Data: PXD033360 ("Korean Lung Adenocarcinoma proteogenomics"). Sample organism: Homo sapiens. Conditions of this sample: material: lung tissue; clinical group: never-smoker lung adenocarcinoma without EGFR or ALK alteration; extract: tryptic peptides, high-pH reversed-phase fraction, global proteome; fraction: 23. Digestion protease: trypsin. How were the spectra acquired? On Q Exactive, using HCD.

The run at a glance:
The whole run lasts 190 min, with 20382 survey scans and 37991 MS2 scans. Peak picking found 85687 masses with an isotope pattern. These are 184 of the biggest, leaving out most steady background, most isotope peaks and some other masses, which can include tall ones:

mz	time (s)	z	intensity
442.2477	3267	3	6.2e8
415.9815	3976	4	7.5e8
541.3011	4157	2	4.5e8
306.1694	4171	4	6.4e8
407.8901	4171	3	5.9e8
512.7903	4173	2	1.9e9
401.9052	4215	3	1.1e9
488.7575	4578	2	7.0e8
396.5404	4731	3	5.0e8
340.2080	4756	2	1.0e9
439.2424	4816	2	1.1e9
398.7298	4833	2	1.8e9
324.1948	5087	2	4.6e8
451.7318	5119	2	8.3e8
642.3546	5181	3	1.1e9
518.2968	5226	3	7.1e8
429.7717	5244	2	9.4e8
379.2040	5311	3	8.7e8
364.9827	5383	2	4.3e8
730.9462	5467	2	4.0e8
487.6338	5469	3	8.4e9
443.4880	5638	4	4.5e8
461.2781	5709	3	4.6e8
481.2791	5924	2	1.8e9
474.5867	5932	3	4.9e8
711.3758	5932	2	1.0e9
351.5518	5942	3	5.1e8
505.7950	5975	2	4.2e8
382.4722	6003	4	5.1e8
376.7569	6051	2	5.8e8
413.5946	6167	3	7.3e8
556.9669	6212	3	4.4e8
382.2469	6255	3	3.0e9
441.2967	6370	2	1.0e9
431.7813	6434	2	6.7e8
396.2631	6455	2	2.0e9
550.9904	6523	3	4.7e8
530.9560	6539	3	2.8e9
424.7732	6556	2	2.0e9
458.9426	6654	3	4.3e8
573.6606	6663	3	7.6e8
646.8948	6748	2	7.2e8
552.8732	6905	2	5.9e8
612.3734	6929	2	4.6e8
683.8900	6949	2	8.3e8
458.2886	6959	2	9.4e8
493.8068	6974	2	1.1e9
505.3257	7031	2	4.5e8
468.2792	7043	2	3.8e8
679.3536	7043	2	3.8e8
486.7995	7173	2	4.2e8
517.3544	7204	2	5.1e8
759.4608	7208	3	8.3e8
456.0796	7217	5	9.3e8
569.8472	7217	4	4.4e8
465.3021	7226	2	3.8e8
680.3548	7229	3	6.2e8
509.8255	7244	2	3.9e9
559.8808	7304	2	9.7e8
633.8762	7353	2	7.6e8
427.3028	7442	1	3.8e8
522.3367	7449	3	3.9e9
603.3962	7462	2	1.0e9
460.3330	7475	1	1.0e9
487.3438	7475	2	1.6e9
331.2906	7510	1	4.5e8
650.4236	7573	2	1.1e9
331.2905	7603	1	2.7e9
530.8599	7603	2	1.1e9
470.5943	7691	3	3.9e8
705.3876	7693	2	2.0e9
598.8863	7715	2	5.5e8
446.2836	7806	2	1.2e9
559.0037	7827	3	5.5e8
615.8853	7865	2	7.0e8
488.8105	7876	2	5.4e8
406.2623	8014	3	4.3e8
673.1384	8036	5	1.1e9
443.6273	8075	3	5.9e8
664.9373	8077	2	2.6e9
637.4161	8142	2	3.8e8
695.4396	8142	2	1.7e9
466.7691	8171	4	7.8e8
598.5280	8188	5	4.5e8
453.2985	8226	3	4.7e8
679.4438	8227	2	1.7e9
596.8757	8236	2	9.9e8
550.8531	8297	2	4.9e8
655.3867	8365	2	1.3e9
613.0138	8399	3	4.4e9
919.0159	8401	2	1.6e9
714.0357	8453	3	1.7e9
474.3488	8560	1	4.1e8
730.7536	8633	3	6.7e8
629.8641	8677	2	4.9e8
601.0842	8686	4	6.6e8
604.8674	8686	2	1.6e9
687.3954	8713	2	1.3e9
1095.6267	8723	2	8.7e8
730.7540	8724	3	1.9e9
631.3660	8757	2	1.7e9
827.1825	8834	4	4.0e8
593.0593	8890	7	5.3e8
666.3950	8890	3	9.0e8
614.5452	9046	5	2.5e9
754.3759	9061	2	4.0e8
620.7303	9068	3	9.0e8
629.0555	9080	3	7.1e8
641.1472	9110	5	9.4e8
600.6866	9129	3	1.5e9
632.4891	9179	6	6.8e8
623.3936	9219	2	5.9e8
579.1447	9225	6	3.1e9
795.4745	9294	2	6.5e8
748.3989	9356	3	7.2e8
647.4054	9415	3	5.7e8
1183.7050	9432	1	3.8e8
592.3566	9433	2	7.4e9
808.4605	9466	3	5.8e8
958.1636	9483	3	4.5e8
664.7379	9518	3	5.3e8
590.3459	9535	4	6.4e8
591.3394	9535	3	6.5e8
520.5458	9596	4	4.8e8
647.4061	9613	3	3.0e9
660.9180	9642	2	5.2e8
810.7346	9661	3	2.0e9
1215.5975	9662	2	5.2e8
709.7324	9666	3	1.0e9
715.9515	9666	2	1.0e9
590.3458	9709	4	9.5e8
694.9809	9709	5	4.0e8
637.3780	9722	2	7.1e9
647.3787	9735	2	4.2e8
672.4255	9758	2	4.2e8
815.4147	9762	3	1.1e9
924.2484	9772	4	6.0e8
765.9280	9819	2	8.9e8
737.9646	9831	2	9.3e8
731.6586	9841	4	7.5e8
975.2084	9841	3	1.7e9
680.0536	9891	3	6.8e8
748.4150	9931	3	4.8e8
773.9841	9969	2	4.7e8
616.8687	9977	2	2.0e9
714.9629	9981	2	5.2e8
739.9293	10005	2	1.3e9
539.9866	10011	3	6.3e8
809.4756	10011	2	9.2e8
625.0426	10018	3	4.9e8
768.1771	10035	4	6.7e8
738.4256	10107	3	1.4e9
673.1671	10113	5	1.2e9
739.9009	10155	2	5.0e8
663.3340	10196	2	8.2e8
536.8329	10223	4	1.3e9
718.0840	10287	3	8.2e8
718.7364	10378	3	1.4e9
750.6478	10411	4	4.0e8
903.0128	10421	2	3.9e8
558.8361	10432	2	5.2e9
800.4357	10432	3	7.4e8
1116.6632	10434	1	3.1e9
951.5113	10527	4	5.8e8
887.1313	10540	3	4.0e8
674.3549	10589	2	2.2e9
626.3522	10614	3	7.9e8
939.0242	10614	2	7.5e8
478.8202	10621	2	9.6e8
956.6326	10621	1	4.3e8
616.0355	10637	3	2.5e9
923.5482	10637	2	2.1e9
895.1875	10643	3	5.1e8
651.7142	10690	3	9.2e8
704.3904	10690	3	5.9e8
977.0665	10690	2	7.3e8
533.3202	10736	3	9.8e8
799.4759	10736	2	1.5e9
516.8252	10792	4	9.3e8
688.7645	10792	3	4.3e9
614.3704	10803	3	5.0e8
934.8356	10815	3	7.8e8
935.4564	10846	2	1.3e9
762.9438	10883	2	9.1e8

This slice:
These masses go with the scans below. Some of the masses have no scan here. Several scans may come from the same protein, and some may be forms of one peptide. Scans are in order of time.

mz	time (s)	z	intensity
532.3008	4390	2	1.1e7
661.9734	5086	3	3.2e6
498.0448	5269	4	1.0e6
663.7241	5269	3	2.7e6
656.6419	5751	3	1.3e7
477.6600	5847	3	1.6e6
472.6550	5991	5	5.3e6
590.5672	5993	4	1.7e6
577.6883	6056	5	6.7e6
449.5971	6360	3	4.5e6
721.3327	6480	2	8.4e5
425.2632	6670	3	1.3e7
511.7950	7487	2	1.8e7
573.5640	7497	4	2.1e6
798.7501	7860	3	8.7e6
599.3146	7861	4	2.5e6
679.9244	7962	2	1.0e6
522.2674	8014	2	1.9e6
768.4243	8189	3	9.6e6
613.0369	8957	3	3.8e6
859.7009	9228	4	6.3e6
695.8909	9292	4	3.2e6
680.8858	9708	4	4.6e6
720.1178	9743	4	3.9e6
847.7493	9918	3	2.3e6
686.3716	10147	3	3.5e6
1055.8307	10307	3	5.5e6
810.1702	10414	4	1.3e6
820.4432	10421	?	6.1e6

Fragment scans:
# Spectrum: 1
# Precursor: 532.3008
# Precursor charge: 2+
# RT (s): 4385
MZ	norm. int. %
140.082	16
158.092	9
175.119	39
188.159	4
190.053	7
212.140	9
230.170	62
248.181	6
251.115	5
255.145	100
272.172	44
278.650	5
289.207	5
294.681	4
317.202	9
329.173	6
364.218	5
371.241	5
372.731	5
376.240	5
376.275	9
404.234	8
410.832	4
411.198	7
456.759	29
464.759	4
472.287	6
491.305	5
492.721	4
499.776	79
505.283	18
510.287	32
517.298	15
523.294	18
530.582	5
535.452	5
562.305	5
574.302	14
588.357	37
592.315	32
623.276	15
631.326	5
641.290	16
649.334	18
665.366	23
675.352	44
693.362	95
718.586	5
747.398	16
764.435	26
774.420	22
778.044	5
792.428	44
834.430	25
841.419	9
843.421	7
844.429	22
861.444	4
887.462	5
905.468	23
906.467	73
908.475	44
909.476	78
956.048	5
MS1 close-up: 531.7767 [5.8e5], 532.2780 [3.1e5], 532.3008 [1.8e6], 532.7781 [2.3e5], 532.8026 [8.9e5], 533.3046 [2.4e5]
Peak assignments:
158.092 y1-17
175.119 y1
230.170 whole tag
255.145 y2-17
272.172 y2
289.207 a1
317.202 b1
371.241 y3
376.240 a2
404.234 b2
472.287 y4
505.283 b3
523.294 precursor-18^2
574.302 b4-18
592.315 b4
665.366 a5
675.352 b5-18
693.362 b5
747.398 y7
764.435 a6
774.420 b6-18
792.428 b6
Best match: [TMT6plex]-SSTSTVPR 0.99
Source protein: Electron transfer flavoprotein-ubiquinone oxidoreductase, mitochondrial (ETFDH, Q16134)

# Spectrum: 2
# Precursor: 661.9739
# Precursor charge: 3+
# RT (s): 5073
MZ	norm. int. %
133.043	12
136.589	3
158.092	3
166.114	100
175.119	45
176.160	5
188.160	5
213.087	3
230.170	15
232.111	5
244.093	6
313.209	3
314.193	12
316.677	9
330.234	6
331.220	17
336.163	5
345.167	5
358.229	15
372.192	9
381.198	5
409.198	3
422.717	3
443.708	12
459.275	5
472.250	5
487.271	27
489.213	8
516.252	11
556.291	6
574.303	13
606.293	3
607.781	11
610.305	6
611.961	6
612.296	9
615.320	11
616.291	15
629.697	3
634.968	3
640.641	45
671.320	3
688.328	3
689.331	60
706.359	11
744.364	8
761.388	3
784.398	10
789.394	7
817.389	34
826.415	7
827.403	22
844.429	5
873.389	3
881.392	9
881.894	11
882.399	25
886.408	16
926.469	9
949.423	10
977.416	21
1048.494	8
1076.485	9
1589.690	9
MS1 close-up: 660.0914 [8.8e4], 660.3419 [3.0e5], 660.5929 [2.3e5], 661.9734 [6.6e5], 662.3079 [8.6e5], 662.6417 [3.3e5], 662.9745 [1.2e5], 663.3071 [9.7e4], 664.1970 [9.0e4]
Peak assignments:
133.043 imm. C(cam)
158.092 y1-17
166.114 y2^2
175.119 y1
230.170 whole tag
244.093 int. DQ
313.209 y2-18
314.193 y2-17
316.677 y5^2
330.234 a1
331.220 y2
358.229 b1
372.192 y6-18^2
381.198 y6^2
459.275 a2
487.271 b2
516.252 y4-17
556.291 b3-18
574.303 b3
615.320 y5-17
640.641 precursor-64^3
671.320 b4-18
689.331 b4
744.364 y6-17
761.388 y6
789.394 a5
817.389 b5
844.429 y7-64
949.423 a6
977.416 b6
1048.494 a7
1076.485 b7
1589.690 b12-64
Best match: [TMT6plex]-QESDQC[Carbamidomethyl]VM[Oxidation]EVSDRR 0.99
Source protein: Trefoil factor 2 (TFF2, Q03403)

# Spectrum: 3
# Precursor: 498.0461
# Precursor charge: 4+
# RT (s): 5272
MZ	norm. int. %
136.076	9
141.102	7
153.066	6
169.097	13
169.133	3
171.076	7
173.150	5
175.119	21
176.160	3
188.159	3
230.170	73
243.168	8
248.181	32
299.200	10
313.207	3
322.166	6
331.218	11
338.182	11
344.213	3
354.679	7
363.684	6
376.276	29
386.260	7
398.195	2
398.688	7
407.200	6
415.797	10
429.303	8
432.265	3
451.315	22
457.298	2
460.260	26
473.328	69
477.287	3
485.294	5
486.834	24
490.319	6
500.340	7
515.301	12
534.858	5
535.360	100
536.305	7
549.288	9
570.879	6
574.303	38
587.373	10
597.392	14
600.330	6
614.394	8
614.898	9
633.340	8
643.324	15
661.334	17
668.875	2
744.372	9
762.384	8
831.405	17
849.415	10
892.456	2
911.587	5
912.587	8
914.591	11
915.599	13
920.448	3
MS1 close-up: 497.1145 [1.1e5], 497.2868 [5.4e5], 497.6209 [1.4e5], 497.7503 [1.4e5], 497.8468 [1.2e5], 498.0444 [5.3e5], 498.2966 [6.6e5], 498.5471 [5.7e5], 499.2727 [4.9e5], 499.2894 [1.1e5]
Peak assignments:
141.102 int. AP-28
169.097 int. AP
230.170 whole tag
331.218 b1
376.276 y1
415.797 y3^2
429.303 int. AK[TMT6plex]
432.265 a2
451.315 y4^2
460.260 b2
473.328 y2
486.834 y5^2
500.340 int. AAK[TMT6plex]
535.360 y6^2
570.879 y7^2
574.303 b3
597.392 int. PAAK[TMT6plex]
614.394 y8^2
614.898 y8^2 13C
633.340 a4
643.324 b4-18
661.334 b4
744.372 b5-18
762.384 b5
831.405 b6-18
849.415 b6
892.456 a7
920.448 b7
Best match: [TMT6plex]-TENSTSAPAAK[TMT6plex]PK[TMT6plex] 0.99
Source protein: Histone H1.0 (H1-0, P07305)

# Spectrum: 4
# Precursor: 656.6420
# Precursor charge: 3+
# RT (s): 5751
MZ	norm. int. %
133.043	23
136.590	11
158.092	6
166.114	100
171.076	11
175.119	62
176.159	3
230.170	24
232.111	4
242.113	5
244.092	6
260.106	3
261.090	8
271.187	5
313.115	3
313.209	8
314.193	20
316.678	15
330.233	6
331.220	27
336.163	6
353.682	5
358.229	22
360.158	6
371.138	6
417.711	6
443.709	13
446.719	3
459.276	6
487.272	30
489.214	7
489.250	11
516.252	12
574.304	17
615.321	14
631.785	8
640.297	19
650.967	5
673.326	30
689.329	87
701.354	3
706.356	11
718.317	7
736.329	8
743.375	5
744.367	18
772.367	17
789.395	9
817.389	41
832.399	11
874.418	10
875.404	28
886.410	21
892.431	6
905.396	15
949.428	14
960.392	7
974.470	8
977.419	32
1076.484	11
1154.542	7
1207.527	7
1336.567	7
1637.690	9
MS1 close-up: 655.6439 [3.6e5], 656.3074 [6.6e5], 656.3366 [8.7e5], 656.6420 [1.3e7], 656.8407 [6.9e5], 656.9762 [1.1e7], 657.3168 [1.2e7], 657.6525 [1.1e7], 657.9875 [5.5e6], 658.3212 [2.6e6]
Relative to scan 2, the neutral mass is about 16.00 Da lighter. The peaks in common include that scan's b4, b5, b6, b7, y1, y2, y2^2 and y5^2.
Peak assignments:
133.043 imm. C(cam)
158.092 y1-17
166.114 y2^2
175.119 y1
230.170 whole tag
232.111 int. C[Carbamidomethyl]V-28
244.092 int. DQ
260.106 int. C[Carbamidomethyl]V
261.090 int. ME
313.209 y2-18
314.193 y2-17
316.678 y5^2
330.233 a1
331.220 y2
358.229 b1
360.158 int. VME
446.719 y7^2
459.276 a2
487.272 b2
516.252 y4-17
574.304 b3
615.321 y5-17
631.785 y10-17^2
640.297 y10^2
650.967 precursor-17^3
689.329 b4
743.375 y6-18
744.367 y6-17
789.395 a5
817.389 b5
874.418 y7-18
875.404 y7-17
892.431 y7
949.428 a6
960.392 b6-17
974.470 y8-17
977.419 b6
1076.484 b7
1207.527 b8
1336.567 b9
1637.690 b12
Best match: [TMT6plex]-QESDQC[Carbamidomethyl]VMEVSDRR 0.99
Source protein: Trefoil factor 2 (TFF2, Q03403)

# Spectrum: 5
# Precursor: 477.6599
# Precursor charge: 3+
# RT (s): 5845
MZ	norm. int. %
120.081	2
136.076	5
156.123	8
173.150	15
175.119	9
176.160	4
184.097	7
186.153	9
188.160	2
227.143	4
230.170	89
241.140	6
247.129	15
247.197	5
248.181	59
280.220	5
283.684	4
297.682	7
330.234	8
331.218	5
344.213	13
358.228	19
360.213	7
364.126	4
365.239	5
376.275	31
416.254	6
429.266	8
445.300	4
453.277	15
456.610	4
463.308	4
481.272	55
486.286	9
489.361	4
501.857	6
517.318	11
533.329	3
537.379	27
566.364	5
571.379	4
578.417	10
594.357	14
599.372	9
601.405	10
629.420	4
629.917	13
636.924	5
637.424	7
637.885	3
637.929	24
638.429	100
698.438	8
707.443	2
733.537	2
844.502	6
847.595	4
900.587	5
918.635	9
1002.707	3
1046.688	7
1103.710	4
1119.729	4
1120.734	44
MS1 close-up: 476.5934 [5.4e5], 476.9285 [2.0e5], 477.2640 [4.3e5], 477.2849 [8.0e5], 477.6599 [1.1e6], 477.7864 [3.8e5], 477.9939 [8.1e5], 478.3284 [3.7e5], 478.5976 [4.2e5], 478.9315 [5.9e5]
Peak assignments:
230.170 whole tag
330.234 a1
358.228 b1
376.275 y1
429.266 b2
486.286 b3
501.857 y5^2
537.379 y6^2
571.379 a4
599.372 b4
698.438 b5
733.537 y2
1002.707 y5
Best match: [TMT6plex]-QAGLVK[TMT6plex]K[TMT6plex] 0.99
Source protein: V-type proton ATPase subunit B, brain isoform (ATP6V1B2, P21281) (or a close relative)

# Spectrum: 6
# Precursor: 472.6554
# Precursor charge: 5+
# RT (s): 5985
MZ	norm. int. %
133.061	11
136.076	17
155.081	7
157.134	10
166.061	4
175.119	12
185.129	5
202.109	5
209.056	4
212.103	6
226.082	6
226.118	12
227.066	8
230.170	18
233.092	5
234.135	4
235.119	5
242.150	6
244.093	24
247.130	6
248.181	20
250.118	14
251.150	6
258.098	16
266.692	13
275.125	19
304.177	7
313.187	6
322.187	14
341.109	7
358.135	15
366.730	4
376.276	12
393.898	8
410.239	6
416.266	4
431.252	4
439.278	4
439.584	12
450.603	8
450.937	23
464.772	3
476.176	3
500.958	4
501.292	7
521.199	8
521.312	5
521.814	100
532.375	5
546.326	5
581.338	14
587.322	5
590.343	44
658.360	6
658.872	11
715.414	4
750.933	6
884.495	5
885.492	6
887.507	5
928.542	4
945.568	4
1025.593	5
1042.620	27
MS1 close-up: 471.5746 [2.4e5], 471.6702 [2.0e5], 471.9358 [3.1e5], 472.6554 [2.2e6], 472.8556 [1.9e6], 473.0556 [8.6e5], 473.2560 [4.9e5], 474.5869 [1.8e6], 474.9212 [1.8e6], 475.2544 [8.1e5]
Peak assignments:
136.076 imm. Y
155.081 int. PG
157.134 int. AI-28
175.119 y1
185.129 int. AI
212.103 int. PN
226.082 b2-18
226.118 int. PGA
227.066 b2-17
230.170 whole tag
235.119 int. HP
242.150 int. GAI
244.093 b2
247.130 int. HH-28
251.150 int. IH
266.692 y2^2
275.125 int. HH
313.187 int. GAIA
322.187 int. AIH
341.109 b3-17
358.135 b3
366.730 y4^2
393.898 y8^3
410.239 int. PGAIA
416.266 y5^2
439.584 y9^3
464.772 y6-17^2
500.958 y11^3
501.292 y11^3 13C
521.199 b4
521.814 y7^2
532.375 y2
581.338 y14^3
590.343 y8^2
658.872 y9^2
715.414 y10^2
750.933 y11^2
928.542 y6-17
945.568 y6
1025.593 y7-17
1042.620 y7
Best match: DQNYPGAIAIHHPNVAEK[TMT6plex]R 0.99
Source protein: Protease 1 (P15636, Achromobacter lyticus), a common contaminant

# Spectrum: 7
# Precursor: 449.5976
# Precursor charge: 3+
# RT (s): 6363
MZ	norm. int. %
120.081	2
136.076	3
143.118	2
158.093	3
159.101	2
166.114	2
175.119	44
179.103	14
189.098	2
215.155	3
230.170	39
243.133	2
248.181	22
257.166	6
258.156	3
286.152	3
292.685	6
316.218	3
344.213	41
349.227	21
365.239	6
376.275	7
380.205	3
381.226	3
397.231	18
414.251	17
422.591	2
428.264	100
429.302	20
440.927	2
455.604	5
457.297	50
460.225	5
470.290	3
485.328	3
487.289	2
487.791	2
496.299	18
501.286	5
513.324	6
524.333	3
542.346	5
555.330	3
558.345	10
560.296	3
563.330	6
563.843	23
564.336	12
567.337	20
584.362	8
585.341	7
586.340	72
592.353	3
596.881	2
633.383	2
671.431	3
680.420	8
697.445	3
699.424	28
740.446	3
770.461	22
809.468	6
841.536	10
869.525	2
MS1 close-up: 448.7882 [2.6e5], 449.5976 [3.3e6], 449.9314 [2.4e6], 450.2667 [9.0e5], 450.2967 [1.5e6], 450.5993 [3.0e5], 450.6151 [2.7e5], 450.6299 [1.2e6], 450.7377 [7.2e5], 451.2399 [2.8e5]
Peak assignments:
158.093 y1-17
166.114 y2^2
175.119 y1
230.170 whole tag
316.218 a1
344.213 b1
349.227 y6-64^2
381.226 y6^2
428.264 precursor-64^3
429.302 a2
457.297 b2
513.324 y4-64
558.345 a3
560.296 y4-17
584.362 y5-64
586.340 b3
671.431 a4
697.445 y6-64
699.424 b4
770.461 b5
841.536 a6
869.525 b6
Best match: [TMT6plex]-NIELAVM[Oxidation]RR 0.99
Source protein: Proteasome subunit alpha type-7 (PSMA7, O14818)

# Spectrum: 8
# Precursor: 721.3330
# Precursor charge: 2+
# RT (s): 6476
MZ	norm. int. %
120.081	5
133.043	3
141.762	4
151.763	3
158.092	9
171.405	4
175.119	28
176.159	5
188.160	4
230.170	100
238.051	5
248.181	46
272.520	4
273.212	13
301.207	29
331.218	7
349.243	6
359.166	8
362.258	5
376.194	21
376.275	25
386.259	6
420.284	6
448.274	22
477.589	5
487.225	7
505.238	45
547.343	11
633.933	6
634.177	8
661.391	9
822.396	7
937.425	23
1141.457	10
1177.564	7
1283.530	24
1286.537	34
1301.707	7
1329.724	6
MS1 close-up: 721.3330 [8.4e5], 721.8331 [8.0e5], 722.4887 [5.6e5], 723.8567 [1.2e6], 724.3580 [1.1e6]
Peak assignments:
120.081 imm. F
133.043 imm. C(cam)
158.092 y1-17
175.119 y1
230.170 whole tag
273.212 a1
301.207 b1
359.166 y3-17
376.194 y3
420.284 a2
448.274 b2
487.225 y4-18
505.238 y4
547.343 b3
822.396 b5
937.425 b6
1141.457 y9
Best match: [TMT6plex]-AFVN[Deamidated]C[Carbamidomethyl]DENSR 0.90
Source protein: Polymeric immunoglobulin receptor (PIGR, P01833)

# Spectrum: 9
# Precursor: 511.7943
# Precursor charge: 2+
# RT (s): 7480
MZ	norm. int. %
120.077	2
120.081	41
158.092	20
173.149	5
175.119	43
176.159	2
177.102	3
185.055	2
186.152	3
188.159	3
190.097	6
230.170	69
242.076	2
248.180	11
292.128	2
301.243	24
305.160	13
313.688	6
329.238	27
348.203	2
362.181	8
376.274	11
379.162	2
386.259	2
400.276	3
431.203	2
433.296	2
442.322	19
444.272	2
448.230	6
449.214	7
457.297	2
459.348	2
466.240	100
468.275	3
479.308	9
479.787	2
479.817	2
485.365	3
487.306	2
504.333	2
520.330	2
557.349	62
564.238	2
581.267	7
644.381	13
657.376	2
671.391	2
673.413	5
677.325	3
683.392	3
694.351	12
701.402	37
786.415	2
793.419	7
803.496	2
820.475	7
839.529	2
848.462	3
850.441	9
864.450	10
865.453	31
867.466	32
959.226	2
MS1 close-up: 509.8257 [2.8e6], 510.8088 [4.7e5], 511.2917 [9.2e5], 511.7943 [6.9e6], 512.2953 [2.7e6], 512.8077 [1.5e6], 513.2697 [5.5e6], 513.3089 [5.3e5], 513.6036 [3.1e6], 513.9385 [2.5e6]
Peak assignments:
120.081 imm. F
158.092 y1-17
175.119 y1
230.170 whole tag
292.128 int. SGF
301.243 a1
305.160 y2-17
329.238 b1
362.181 y3-17
442.322 b2
448.230 y4-18
449.214 y4-17
466.240 y4
557.349 b3
564.238 y5-17
581.267 y5
644.381 b4
677.325 y6-17
683.392 b5-18
694.351 y6
701.402 b5
820.475 a6
848.462 b6
Best match: [TMT6plex]-VLDSGFR 0.99
Source protein: Polymeric immunoglobulin receptor (PIGR, P01833)

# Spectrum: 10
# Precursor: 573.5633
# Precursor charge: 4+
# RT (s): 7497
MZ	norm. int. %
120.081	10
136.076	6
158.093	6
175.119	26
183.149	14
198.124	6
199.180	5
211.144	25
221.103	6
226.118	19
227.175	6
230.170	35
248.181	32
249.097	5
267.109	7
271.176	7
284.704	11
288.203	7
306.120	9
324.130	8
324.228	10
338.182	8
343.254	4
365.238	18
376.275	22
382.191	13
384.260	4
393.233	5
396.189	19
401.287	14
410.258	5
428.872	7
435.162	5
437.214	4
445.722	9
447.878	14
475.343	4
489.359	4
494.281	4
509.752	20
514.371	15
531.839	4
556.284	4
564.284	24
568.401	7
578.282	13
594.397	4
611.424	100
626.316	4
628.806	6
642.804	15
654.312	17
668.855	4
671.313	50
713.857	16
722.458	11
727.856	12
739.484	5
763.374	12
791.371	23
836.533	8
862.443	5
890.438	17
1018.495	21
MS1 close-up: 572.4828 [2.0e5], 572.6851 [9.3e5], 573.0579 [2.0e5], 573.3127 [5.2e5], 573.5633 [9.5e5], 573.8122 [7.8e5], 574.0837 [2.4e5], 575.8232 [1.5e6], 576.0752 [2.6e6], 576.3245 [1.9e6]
Peak assignments:
136.076 imm. Y
158.093 y1-17
175.119 y1
183.149 int. LP-28
198.124 int. PQ-28
199.180 int. LI-28
211.144 int. LP
226.118 int. PQ
227.175 int. LI
230.170 whole tag
249.097 int. HE-18
267.109 int. HE
271.176 y2-17
288.203 y2
306.120 int. HEG-18
324.130 int. HEG
324.228 int. PLI
365.238 a1
384.260 y3-17
393.233 b1
396.189 b4^2
401.287 y3
410.258 y7-17^2
428.872 b8^3
437.214 int. HEGL
445.722 b5^2
447.878 b9^3
494.281 b2
509.752 b6^2
514.371 y4
578.282 b7^2
594.397 y5-17
611.424 y5
626.316 a3
642.804 b8^2
654.312 b3
671.313 b9^2
722.458 y6-17
727.856 b10^2
739.484 y6
763.374 a4
791.371 b4
836.533 y7
862.443 a5
890.438 b5
1018.495 b6
Best match: [TMT6plex]-YTC[Carbamidomethyl]HVQHEGLPQPLILR with an M+1 precursor 0.99
Source protein: HLA class I histocompatibility antigen, alpha chain F (HLA-F, P30511)

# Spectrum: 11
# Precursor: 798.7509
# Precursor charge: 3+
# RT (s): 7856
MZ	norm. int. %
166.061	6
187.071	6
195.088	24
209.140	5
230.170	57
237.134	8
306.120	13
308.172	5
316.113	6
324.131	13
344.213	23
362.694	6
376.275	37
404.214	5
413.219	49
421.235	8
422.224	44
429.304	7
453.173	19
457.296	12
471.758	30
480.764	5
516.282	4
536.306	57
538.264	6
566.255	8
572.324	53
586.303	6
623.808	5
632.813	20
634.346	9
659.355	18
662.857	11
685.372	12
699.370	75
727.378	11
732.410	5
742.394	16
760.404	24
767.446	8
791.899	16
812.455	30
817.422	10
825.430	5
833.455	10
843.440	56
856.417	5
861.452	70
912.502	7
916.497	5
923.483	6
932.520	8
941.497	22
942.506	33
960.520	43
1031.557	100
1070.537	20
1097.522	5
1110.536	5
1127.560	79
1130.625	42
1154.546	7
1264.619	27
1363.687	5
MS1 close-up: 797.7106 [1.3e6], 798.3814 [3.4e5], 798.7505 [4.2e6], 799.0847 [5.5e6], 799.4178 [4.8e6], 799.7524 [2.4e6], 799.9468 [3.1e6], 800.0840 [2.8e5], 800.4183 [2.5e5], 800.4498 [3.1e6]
Peak assignments:
187.071 int. GE
195.088 int. HG
209.140 int. VH-28
230.170 whole tag
237.134 int. VH
306.120 int. HGE-18
308.172 int. AVH
316.113 int. GEE
324.131 int. HGE
344.213 b1
376.275 y1
429.304 a2
453.173 int. HGEE
457.296 b2
536.306 y2
572.324 b3
623.808 y8-18^2
632.813 y8^2
634.346 b10^2
659.355 b4
662.857 b11^2
699.370 y3
727.378 b12^2
732.410 a5
742.394 b5-18
760.404 b5
791.899 b13^2
812.455 y4
833.455 a6
843.440 b6-18
861.452 b6
923.483 y5-18
932.520 a7
941.497 y5
942.506 b7-18
960.520 b7
1031.557 b8
1070.537 y6
1110.536 y7-17
1127.560 y7
1130.625 b9
1264.619 y8
1363.687 y9
Best match: [TMT6plex]-NLDSTTVAVHGEEIYC[Carbamidomethyl]K[TMT6plex] 0.99
Source protein: Cysteine and glycine-rich protein 1 (CSRP1, P21291)

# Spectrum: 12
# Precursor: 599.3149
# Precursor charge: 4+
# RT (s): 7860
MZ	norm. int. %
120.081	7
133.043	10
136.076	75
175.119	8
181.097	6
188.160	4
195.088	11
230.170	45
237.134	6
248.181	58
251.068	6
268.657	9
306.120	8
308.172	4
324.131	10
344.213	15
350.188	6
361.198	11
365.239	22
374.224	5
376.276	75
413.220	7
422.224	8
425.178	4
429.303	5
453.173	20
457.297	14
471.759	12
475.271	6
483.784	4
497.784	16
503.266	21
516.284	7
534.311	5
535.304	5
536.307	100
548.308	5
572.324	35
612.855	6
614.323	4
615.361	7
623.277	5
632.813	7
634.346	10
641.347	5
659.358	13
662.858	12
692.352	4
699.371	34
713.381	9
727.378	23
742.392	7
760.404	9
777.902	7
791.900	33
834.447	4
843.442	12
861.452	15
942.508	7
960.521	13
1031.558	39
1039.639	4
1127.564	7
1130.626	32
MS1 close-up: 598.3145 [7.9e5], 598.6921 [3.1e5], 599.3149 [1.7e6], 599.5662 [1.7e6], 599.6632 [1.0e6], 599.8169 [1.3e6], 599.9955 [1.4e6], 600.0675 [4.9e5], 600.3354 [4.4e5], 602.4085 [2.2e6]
The same neutral mass as scan 11, at another charge and at about the same time. Shared peaks include scan 11's b11^2, b12^2, b13^2, y1, y2, y3, y7 and y8^2.
Peak assignments:
133.043 imm. C(cam)
136.076 imm. Y
195.088 int. HG
230.170 whole tag
237.134 int. VH
268.657 y2^2
306.120 int. HGE-18
308.172 int. AVH
324.131 int. HGE
344.213 b1
350.188 y3^2
376.276 y1
429.303 a2
453.173 int. HGEE
457.297 b2
536.307 y2
572.324 b3
632.813 y8^2
634.346 b10^2
641.347 b4-18
659.358 b4
662.858 b11^2
699.371 y3
727.378 b12^2
742.392 b5-18
760.404 b5
791.900 b13^2
843.442 b6-18
861.452 b6
942.508 b7-18
960.521 b7
1031.558 b8
1127.564 y7
1130.626 b9
Best match: [TMT6plex]-NLDSTTVAVHGEEIYC[Carbamidomethyl]K[TMT6plex] 0.99
Source protein: Cysteine and glycine-rich protein 1 (CSRP1, P21291)

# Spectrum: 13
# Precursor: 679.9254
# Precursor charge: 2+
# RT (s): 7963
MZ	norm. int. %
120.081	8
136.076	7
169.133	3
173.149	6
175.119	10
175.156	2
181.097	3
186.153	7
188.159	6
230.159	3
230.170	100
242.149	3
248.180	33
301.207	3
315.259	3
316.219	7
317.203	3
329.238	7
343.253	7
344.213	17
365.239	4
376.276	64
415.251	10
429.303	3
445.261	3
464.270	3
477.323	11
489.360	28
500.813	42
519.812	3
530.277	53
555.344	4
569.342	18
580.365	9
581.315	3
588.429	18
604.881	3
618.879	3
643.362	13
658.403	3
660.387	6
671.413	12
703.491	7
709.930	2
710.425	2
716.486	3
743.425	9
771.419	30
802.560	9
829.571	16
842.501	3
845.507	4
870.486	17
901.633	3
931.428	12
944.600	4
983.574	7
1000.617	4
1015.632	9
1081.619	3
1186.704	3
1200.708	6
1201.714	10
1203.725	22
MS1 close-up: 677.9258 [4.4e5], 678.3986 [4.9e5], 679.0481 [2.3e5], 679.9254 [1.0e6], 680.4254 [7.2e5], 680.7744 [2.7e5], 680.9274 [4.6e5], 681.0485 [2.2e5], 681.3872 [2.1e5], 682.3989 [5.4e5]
Peak assignments:
230.170 whole tag
242.149 int. LQ
316.219 a1
344.213 b1
376.276 y1
415.251 b2
489.360 y2
530.277 b3
588.429 y3
643.362 b4
671.413 precursor-17^2
716.486 y4
743.425 a5
771.419 b5
829.571 y5
870.486 b6
944.600 y6
983.574 b7
1015.632 y7
Best match: [TMT6plex]-NADLQVLK[TMT6plex] 0.99
Source protein: Polymeric immunoglobulin receptor (PIGR, P01833)

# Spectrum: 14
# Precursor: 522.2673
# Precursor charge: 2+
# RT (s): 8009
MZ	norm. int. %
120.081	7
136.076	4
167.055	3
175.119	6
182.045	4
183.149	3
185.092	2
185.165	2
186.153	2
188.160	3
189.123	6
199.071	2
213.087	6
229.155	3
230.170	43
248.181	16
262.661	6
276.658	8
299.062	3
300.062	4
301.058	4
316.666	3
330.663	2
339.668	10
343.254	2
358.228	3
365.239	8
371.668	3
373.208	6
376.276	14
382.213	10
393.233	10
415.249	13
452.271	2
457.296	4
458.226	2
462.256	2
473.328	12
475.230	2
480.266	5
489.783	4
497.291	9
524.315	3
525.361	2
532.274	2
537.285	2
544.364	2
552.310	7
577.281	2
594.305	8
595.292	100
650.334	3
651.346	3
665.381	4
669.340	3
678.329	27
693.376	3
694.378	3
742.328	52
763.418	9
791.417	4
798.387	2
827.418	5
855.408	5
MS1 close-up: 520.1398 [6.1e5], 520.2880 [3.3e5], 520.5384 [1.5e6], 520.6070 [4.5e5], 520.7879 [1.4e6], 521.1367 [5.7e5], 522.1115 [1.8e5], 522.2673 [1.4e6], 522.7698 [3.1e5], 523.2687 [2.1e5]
Peak assignments:
136.076 imm. Y
189.123 y2
230.170 whole tag
365.239 a1
393.233 b1
452.271 a2
462.256 b2-18
480.266 b2
577.281 b3-18
595.292 b3
678.329 b4-64
742.328 b4
791.417 b5-64
827.418 a5
855.408 b5
Best match: [TMT6plex]-YSDM[Oxidation]IVA 0.95
Source protein: Histone H1.0 (H1-0, P07305)

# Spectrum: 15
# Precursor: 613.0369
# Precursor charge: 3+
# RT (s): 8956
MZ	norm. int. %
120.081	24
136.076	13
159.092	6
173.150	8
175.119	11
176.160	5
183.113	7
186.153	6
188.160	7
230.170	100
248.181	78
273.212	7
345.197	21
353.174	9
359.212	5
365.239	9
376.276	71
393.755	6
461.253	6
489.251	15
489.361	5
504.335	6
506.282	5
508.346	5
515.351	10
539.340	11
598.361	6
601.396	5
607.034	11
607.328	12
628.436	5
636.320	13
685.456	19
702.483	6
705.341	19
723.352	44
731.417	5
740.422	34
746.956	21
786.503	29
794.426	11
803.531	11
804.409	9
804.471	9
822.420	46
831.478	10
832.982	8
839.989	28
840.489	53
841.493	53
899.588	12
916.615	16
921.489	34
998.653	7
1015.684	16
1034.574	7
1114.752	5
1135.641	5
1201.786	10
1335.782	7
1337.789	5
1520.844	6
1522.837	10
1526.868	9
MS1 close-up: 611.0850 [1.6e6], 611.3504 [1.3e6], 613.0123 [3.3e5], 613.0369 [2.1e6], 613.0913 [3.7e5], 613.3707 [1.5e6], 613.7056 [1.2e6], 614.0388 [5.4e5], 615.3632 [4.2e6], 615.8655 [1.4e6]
Peak assignments:
120.081 imm. F
230.170 whole tag
345.197 b1
376.276 y1
393.755 y5-17^2
461.253 a3
489.251 b3
508.346 y7^2
515.351 y2-17
601.396 y9^2
607.034 precursor-18^3
628.436 y3-17
636.320 b4
685.456 y4-17
702.483 y4
705.341 b5-18
723.352 b5
731.417 b12^2
746.956 y12^2
786.503 y5-17
794.426 a6
803.531 y5
804.409 b6-18
822.420 b6
899.588 y6-17
916.615 y6
921.489 b7
998.653 y7-17
1015.684 y7
1034.574 b8
1114.752 y8
1201.786 y9
Best match: [TMT6plex]-DGSFSVVITGLRK[TMT6plex] 0.99
Source protein: Polymeric immunoglobulin receptor (PIGR, P01833)

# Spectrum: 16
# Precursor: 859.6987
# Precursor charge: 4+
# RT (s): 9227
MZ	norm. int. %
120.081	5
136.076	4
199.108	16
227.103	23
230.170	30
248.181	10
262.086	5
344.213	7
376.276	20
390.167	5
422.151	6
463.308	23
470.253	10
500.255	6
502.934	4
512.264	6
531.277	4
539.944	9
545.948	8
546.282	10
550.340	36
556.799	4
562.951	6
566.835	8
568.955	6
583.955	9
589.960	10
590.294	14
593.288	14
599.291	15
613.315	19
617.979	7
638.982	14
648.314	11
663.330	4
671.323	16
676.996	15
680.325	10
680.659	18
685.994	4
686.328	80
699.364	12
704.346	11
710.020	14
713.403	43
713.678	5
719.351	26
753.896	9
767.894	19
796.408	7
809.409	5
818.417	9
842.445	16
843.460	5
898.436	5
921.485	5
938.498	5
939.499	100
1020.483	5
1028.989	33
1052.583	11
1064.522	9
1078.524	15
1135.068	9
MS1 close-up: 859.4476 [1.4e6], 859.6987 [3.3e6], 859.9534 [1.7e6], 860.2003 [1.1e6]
Peak assignments:
120.081 imm. F
136.076 imm. Y
199.108 int. PT
227.103 int. PE
230.170 whole tag
262.086 int. TC[Carbamidomethyl]
344.213 b1
376.276 y1
390.167 int. PEY
422.151 int. C[Carbamidomethyl]FN
463.308 y2
470.253 y6^2
500.255 b7^2
512.264 b12^3
545.948 b13^3
546.282 b13^3 13C
550.340 y3
556.799 b8^2
599.291 b14^3
613.315 b4
648.314 b15^3
686.328 b16^3
699.364 b11^2
713.403 y4
719.351 b17^3
767.894 b12^2
809.409 b13-18^2
818.417 b13^2
842.445 y5
898.436 b14^2
921.485 y6-18
939.499 y6
1020.483 b16-17^2
1028.989 b16^2
1052.583 y7
1078.524 b17^2
1135.068 b18^2
Best match: [TMT6plex]-NGPDTERLPTSHTC[Carbamidomethyl]FNVLLLPEYSSK[TMT6plex] with an M+2 precursor 0.99
Source protein: Ubiquitin-protein ligase E3A (UBE3A, Q05086)

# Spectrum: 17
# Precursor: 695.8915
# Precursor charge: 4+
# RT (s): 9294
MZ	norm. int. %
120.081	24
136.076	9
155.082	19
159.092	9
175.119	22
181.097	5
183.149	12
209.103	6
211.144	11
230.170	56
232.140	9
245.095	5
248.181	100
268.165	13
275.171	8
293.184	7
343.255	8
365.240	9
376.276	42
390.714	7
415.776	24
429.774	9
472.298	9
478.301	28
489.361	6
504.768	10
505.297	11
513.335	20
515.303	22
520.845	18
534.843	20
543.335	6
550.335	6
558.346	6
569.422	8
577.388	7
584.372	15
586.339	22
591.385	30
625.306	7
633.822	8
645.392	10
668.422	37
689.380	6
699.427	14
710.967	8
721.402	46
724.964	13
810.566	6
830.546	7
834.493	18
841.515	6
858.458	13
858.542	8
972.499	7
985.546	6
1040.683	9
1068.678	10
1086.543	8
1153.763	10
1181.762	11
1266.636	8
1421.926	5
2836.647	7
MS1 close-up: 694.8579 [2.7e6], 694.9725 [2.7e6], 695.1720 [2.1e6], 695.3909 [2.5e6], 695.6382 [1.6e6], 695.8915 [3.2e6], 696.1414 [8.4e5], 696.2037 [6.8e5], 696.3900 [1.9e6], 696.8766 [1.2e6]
Peak assignments:
136.076 imm. Y
175.119 y1
230.170 whole tag
268.165 int. LPG
275.171 b2^2
365.240 a1
429.774 b5^2
478.301 b6^2
534.843 b7^2
550.335 y4
591.385 b8^2
645.392 b3-17
668.422 b10^2
721.402 y6
724.964 b11^2
830.546 a5
841.515 b5-17
858.458 y7
858.542 b5
972.499 y8
1040.683 a7
1068.678 b7
1086.543 y9
1153.763 a8
1181.762 b8
1266.636 y11-64
Best match: [TMT6plex]-YRIPVPILPGLPM[Oxidation]NNHGNYIVR with an M+2 precursor 0.90; or [TMT6plex]-YRIPVPILPGLP[Oxidation]MNNHGNYIVR with an M+2 precursor 0.05
Source protein: Electron transfer flavoprotein-ubiquinone oxidoreductase, mitochondrial (ETFDH, Q16134)

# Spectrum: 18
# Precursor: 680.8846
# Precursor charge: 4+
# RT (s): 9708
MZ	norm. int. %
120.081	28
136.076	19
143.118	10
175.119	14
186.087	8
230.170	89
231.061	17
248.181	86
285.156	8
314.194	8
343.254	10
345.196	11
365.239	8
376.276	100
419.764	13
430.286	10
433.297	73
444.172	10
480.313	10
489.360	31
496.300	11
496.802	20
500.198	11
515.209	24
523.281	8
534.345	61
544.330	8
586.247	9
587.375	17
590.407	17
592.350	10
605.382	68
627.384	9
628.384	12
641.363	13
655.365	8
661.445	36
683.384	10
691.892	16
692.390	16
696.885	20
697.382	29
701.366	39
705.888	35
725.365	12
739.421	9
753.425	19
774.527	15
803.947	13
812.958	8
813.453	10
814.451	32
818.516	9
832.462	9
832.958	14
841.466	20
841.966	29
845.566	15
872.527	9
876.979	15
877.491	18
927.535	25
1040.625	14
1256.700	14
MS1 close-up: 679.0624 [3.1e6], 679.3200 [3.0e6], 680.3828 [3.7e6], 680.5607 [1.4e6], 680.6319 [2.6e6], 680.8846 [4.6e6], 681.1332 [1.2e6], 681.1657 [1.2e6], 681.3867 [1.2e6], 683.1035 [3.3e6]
Peak assignments:
230.170 whole tag
345.196 b1
376.276 y1
430.286 a2
433.297 y2
534.345 y3
587.375 y4-18
605.382 y4
701.366 b5
814.451 b6
927.535 b7
1040.625 b8
Best match: [TMT6plex]-DLGADIILDM[Oxidation]ATLTGAQGIATGK[TMT6plex] with an M+1 precursor 0.90
Source protein: Probable aminopeptidase NPEPL1 (NPEPL1, Q8NDH3)

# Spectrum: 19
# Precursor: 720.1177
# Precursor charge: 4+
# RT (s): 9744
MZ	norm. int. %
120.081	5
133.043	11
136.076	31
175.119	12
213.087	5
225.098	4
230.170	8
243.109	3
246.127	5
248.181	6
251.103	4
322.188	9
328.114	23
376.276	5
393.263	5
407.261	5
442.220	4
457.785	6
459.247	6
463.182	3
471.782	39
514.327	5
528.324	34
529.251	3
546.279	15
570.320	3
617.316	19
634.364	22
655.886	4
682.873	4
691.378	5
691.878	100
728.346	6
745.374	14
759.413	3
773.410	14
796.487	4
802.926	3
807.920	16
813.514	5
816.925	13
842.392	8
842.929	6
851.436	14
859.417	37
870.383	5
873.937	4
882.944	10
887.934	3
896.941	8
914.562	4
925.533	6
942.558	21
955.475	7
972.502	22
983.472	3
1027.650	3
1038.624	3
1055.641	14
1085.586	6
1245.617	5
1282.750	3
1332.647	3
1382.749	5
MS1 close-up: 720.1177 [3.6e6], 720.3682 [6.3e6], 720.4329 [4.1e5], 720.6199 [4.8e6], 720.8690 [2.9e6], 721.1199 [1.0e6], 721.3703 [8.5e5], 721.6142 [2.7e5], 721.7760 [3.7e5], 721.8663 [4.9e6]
Peak assignments:
120.081 imm. F
133.043 imm. C(cam)
136.076 imm. Y
175.119 y1
213.087 int. PD
225.098 int. SH
230.170 whole tag
243.109 int. NQ
251.103 int. YS
322.188 y2
328.114 int. PDD
407.261 b5^2
442.220 y3-17
459.247 y3
471.782 b6^2
528.324 b7^2
529.251 y4-17
546.279 y4
570.320 b3-17
617.316 y5
634.364 b9^2
682.873 b10-18^2
691.878 b10^2
728.346 y6-17
745.374 y6
773.410 b11^2
796.487 b5-17
807.920 b12-18^2
813.514 b5
816.925 b12^2
842.392 y7-17
859.417 y7
887.934 b13-18^2
896.941 b13^2
914.562 a6
925.533 b6-17
942.558 b6
955.475 y8-17
972.502 y8
1027.650 a7
1038.624 b7-17
1055.641 b7
1085.586 y9
1245.617 y10
1332.647 y11
1382.749 b10
Best match: [TMT6plex]-RNSLIELPDDYSC[Carbamidomethyl]LLNQASHFR 0.99
Source protein: E3 ubiquitin-protein ligase UBR1 (UBR1, Q8IWV7)

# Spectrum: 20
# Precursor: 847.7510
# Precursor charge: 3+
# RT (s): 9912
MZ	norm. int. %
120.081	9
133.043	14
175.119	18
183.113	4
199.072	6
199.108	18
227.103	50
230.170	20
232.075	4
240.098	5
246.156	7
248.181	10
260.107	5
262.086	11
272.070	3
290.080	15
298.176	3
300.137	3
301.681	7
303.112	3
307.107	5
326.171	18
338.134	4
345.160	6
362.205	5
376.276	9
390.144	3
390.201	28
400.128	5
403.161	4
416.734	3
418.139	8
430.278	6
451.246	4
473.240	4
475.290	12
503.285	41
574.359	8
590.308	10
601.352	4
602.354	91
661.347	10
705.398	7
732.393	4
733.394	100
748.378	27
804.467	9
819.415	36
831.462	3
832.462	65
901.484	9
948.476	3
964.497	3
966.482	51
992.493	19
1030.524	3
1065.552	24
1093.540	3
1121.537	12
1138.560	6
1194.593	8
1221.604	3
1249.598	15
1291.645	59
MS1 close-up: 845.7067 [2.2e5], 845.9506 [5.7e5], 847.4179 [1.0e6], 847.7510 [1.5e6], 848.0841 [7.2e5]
Peak assignments:
120.081 imm. F
133.043 imm. C(cam)
175.119 y1
199.108 int. PE-28
227.103 int. PE
230.170 whole tag
232.075 int. AC[Carbamidomethyl]
246.156 y2
260.107 int. VC[Carbamidomethyl]
262.086 int. C[Carbamidomethyl]E-28
272.070 int. C[Carbamidomethyl]E-18
290.080 int. C[Carbamidomethyl]E
303.112 int. AC[Carbamidomethyl]A
326.171 int. PEV
345.160 int. C[Carbamidomethyl]AL
362.205 a1
390.144 int. ASAC[Carbamidomethyl]
390.201 b1
400.128 int. C[Carbamidomethyl]EQ-18
418.139 int. C[Carbamidomethyl]EQ
430.278 y4
473.240 int. PEVF
475.290 a2
503.285 b2
574.359 a3
590.308 y5
602.354 b3
661.347 y6
705.398 a4
733.394 b4
748.378 y7
804.467 a5
819.415 y8
832.462 b5
948.476 y9-18
964.497 a6
966.482 y9
992.493 b6
1065.552 y10
1093.540 a7
1121.537 b7
1194.593 y11
1221.604 a8
1249.598 b8
1291.645 y12
Best match: [TMT6plex]-C[Carbamidomethyl]IVMVC[Carbamidomethyl]EQPEVFASAC[Carbamidomethyl]ALAR with an M+1 precursor 0.99
Source protein: Probable aminopeptidase NPEPL1 (NPEPL1, Q8NDH3)

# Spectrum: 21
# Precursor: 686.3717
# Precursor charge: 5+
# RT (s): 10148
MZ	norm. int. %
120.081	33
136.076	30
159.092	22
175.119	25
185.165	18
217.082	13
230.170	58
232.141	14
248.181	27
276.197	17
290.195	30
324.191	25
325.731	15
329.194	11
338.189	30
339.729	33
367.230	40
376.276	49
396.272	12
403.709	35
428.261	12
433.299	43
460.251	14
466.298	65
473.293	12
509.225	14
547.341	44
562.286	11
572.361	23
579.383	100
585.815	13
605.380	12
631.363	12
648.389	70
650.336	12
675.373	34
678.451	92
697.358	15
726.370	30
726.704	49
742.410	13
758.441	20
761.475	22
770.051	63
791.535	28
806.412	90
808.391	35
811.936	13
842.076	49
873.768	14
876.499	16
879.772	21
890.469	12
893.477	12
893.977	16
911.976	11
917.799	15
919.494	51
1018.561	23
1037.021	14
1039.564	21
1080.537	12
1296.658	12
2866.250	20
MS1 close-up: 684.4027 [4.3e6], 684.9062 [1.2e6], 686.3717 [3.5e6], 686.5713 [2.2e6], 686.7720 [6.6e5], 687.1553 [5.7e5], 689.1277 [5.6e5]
Peak assignments:
136.076 imm. Y
175.119 y1
217.082 int. TD
230.170 whole tag
232.141 y2
290.195 b3^2
329.194 y3
339.729 b4^2
367.230 b1
396.272 b5^2
428.261 y4
466.298 b2
579.383 b3
585.815 y11^2
650.336 y12^2
678.451 b4
697.358 y19^3
726.370 y20^3
726.704 y20^3 13C
770.051 y21^3
791.535 b5
808.391 y22^3
811.936 y15-17^2
842.076 y23^3
879.772 y24^3
911.976 y17-17^2
1037.021 y19-17^2
1080.537 y20-17^2
Best match: [TMT6plex]-HVLVILTDMSSYAEALREVSAAREEVPGR 0.99
Source protein: V-type proton ATPase subunit B, brain isoform (ATP6V1B2, P21281) (or a close relative)

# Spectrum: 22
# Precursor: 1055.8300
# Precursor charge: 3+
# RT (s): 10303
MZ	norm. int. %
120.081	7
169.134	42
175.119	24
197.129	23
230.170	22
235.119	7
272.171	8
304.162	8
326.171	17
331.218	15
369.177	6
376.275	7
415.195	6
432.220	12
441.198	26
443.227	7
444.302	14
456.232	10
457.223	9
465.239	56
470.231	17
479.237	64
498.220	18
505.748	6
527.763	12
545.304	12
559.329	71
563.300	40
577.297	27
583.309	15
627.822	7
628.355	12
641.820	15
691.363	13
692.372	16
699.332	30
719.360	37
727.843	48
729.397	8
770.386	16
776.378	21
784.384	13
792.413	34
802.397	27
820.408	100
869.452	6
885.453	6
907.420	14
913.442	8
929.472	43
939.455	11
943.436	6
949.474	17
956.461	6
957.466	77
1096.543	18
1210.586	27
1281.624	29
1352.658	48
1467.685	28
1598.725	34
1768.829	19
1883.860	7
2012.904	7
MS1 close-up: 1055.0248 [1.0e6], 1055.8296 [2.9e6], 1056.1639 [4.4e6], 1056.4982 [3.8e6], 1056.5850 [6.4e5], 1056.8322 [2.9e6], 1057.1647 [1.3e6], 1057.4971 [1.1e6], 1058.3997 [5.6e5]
Peak assignments:
120.081 imm. F
169.134 int. PV-28
175.119 y1
197.129 int. PV
230.170 whole tag
235.119 int. HP
304.162 y2
326.171 int. PVE
331.218 b1
415.195 y3-17
432.220 y3
441.198 int. PVED
444.302 b2
470.231 b6-18^2
479.237 b6^2
498.220 int. PVEDG
527.763 b7^2
545.304 y4
559.329 b3
577.297 b8^2
641.820 b9^2
691.363 a4
692.372 y5
699.332 b10^2
719.360 b4
727.843 b11^2
784.384 b12^2
792.413 a5
802.397 b5-18
820.408 b5
907.420 b14^2
929.472 a6
939.455 b6-18
949.474 y7
957.466 b6
1096.543 y8
1210.586 y9
1281.624 y10
1352.658 y11
1467.685 y12
1598.725 y13
1768.829 y15
1883.860 y16
2012.904 y17
Best match: [TMT6plex]-TLDC[Carbamidomethyl]THPVEDGIMDAANFEQFLQER 0.99
Source protein: Large ribosomal subunit protein eL22 (RPL22, P35268)

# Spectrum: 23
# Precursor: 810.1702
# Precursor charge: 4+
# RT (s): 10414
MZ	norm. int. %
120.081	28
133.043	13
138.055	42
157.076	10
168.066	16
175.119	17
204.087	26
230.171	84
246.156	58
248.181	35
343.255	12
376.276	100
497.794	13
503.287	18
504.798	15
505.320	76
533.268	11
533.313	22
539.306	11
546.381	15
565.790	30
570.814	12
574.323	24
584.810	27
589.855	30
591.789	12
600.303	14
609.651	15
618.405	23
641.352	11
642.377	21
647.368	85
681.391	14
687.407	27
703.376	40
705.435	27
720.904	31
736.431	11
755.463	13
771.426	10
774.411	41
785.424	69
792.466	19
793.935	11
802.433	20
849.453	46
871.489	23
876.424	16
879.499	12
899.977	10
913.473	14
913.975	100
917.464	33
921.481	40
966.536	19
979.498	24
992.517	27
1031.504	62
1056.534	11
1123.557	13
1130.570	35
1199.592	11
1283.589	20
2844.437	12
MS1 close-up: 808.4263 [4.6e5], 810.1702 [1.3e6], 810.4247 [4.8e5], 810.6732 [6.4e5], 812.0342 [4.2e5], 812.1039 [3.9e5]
Peak assignments:
120.081 imm. F
133.043 imm. C(cam)
175.119 y1
230.171 whole tag
246.156 y2
343.255 b1
503.287 b2
574.323 b3
687.407 b4
802.433 b5
917.464 b6
1031.504 b7
1130.570 b8
Best match: [TMT6plex]-IC[Carbamidomethyl]ALDDNVC[Carbamidomethyl]MAFAGLTADARIVINRAR with an M+2 precursor 0.55; or [TMT6plex]-IC[Carbamidomethyl]ALDDNVC[Carbamidomethyl]MAFAGLTADARIVIN[Deamidated]RAR with an M+1 precursor 0.35
Source protein: Proteasome subunit alpha type-7 (PSMA7, O14818)

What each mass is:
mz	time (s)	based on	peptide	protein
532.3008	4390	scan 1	[TMT6plex]-SSTSTVPR	ETFDH
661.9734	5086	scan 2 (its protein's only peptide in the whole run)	[TMT6plex]-QESDQC[Carbamidomethyl]VM[Oxidation]EVSDRR	TFF2 (rests on one peptide)
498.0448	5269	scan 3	[TMT6plex]-TENSTSAPAAK[TMT6plex]PK[TMT6plex]	H1-0
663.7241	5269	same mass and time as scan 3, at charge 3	[TMT6plex]-TENSTSAPAAK[TMT6plex]PK[TMT6plex]	H1-0
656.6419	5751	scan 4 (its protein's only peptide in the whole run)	[TMT6plex]-QESDQC[Carbamidomethyl]VMEVSDRR	TFF2 (rests on one peptide)
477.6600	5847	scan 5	[TMT6plex]-QAGLVK[TMT6plex]K[TMT6plex]	ATP6V1B2 (or a close relative)
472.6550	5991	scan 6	DQNYPGAIAIHHPNVAEK[TMT6plex]R	Protease 1 (P15636) of Achromobacter lyticus, a contaminant
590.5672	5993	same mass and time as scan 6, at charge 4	DQNYPGAIAIHHPNVAEK[TMT6plex]R	Protease 1 (P15636) of Achromobacter lyticus, a contaminant
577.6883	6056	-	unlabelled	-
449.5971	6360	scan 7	[TMT6plex]-NIELAVM[Oxidation]RR	PSMA7
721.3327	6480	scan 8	[TMT6plex]-AFVN[Deamidated]C[Carbamidomethyl]DENSR	PIGR
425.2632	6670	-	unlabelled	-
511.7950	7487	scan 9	[TMT6plex]-VLDSGFR	PIGR
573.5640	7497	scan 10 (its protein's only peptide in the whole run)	[TMT6plex]-YTC[Carbamidomethyl]HVQHEGLPQPLILR with an M+1 precursor	HLA-F (rests on one peptide)
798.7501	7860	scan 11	[TMT6plex]-NLDSTTVAVHGEEIYC[Carbamidomethyl]K[TMT6plex]	CSRP1
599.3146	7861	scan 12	[TMT6plex]-NLDSTTVAVHGEEIYC[Carbamidomethyl]K[TMT6plex]	CSRP1
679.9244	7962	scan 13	[TMT6plex]-NADLQVLK[TMT6plex]	PIGR
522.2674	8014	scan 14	[TMT6plex]-YSDM[Oxidation]IVA	H1-0
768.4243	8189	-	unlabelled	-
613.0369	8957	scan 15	[TMT6plex]-DGSFSVVITGLRK[TMT6plex]	PIGR
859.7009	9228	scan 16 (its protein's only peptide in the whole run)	[TMT6plex]-NGPDTERLPTSHTC[Carbamidomethyl]FNVLLLPEYSSK[TMT6plex] with an M+2 precursor	UBE3A (rests on one peptide)
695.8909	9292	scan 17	[TMT6plex]-YRIPVPILPGLPM[Oxidation]NNHGNYIVR with an M+2 precursor (site uncertain)	ETFDH
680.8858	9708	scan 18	[TMT6plex]-DLGADIILDM[Oxidation]ATLTGAQGIATGK[TMT6plex] with an M+1 precursor	NPEPL1
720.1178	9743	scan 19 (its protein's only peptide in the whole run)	[TMT6plex]-RNSLIELPDDYSC[Carbamidomethyl]LLNQASHFR	UBR1 (rests on one peptide)
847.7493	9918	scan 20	[TMT6plex]-C[Carbamidomethyl]IVMVC[Carbamidomethyl]EQPEVFASAC[Carbamidomethyl]ALAR with an M+1 precursor	NPEPL1
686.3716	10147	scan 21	[TMT6plex]-HVLVILTDMSSYAEALREVSAAREEVPGR	ATP6V1B2 (or a close relative)
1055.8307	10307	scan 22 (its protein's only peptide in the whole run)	[TMT6plex]-TLDC[Carbamidomethyl]THPVEDGIMDAANFEQFLQER	RPL22 (rests on one peptide)
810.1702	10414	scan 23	[TMT6plex]-IC[Carbamidomethyl]ALDDNVC[Carbamidomethyl]MAFAGLTADARIVINRAR with an M+2 precursor (uncertain)	PSMA7
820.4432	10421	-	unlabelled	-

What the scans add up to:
- Scans 1 and 17: 2 peptides of Electron transfer flavoprotein-ubiquinone oxidoreductase, mitochondrial (ETFDH, Q16134). These scans cover residues 34-41 and 154-175 of its 617 residues.
- Scans 3 and 14: 2 peptides of Histone H1.0 (H1-0, P07305). These scans cover residues 2-14 and 28-34 of its 194 residues.
- Scans 5 and 21: 2 peptides of V-type proton ATPase subunit B, brain isoform (ATP6V1B2, P21281). These scans cover residues 209-215 and 292-320 of its 511 residues. Each could also come from a close relative.
- Scans 7 and 23: 2 peptides of Proteasome subunit alpha type-7 (PSMA7, O14818). These scans cover residues 62-88 and 205-213 of its 248 residues.
- Scans 8, 9, 13 and 15: 4 peptides of Polymeric immunoglobulin receptor (PIGR, P01833). These scans cover residues 232-239, 305-317, 516-525 and 586-592 of its 764 residues.
- Scans 18 and 20: 2 peptides of Probable aminopeptidase NPEPL1 (NPEPL1, Q8NDH3). These scans cover residues 110-129 and 359-381 of its 523 residues.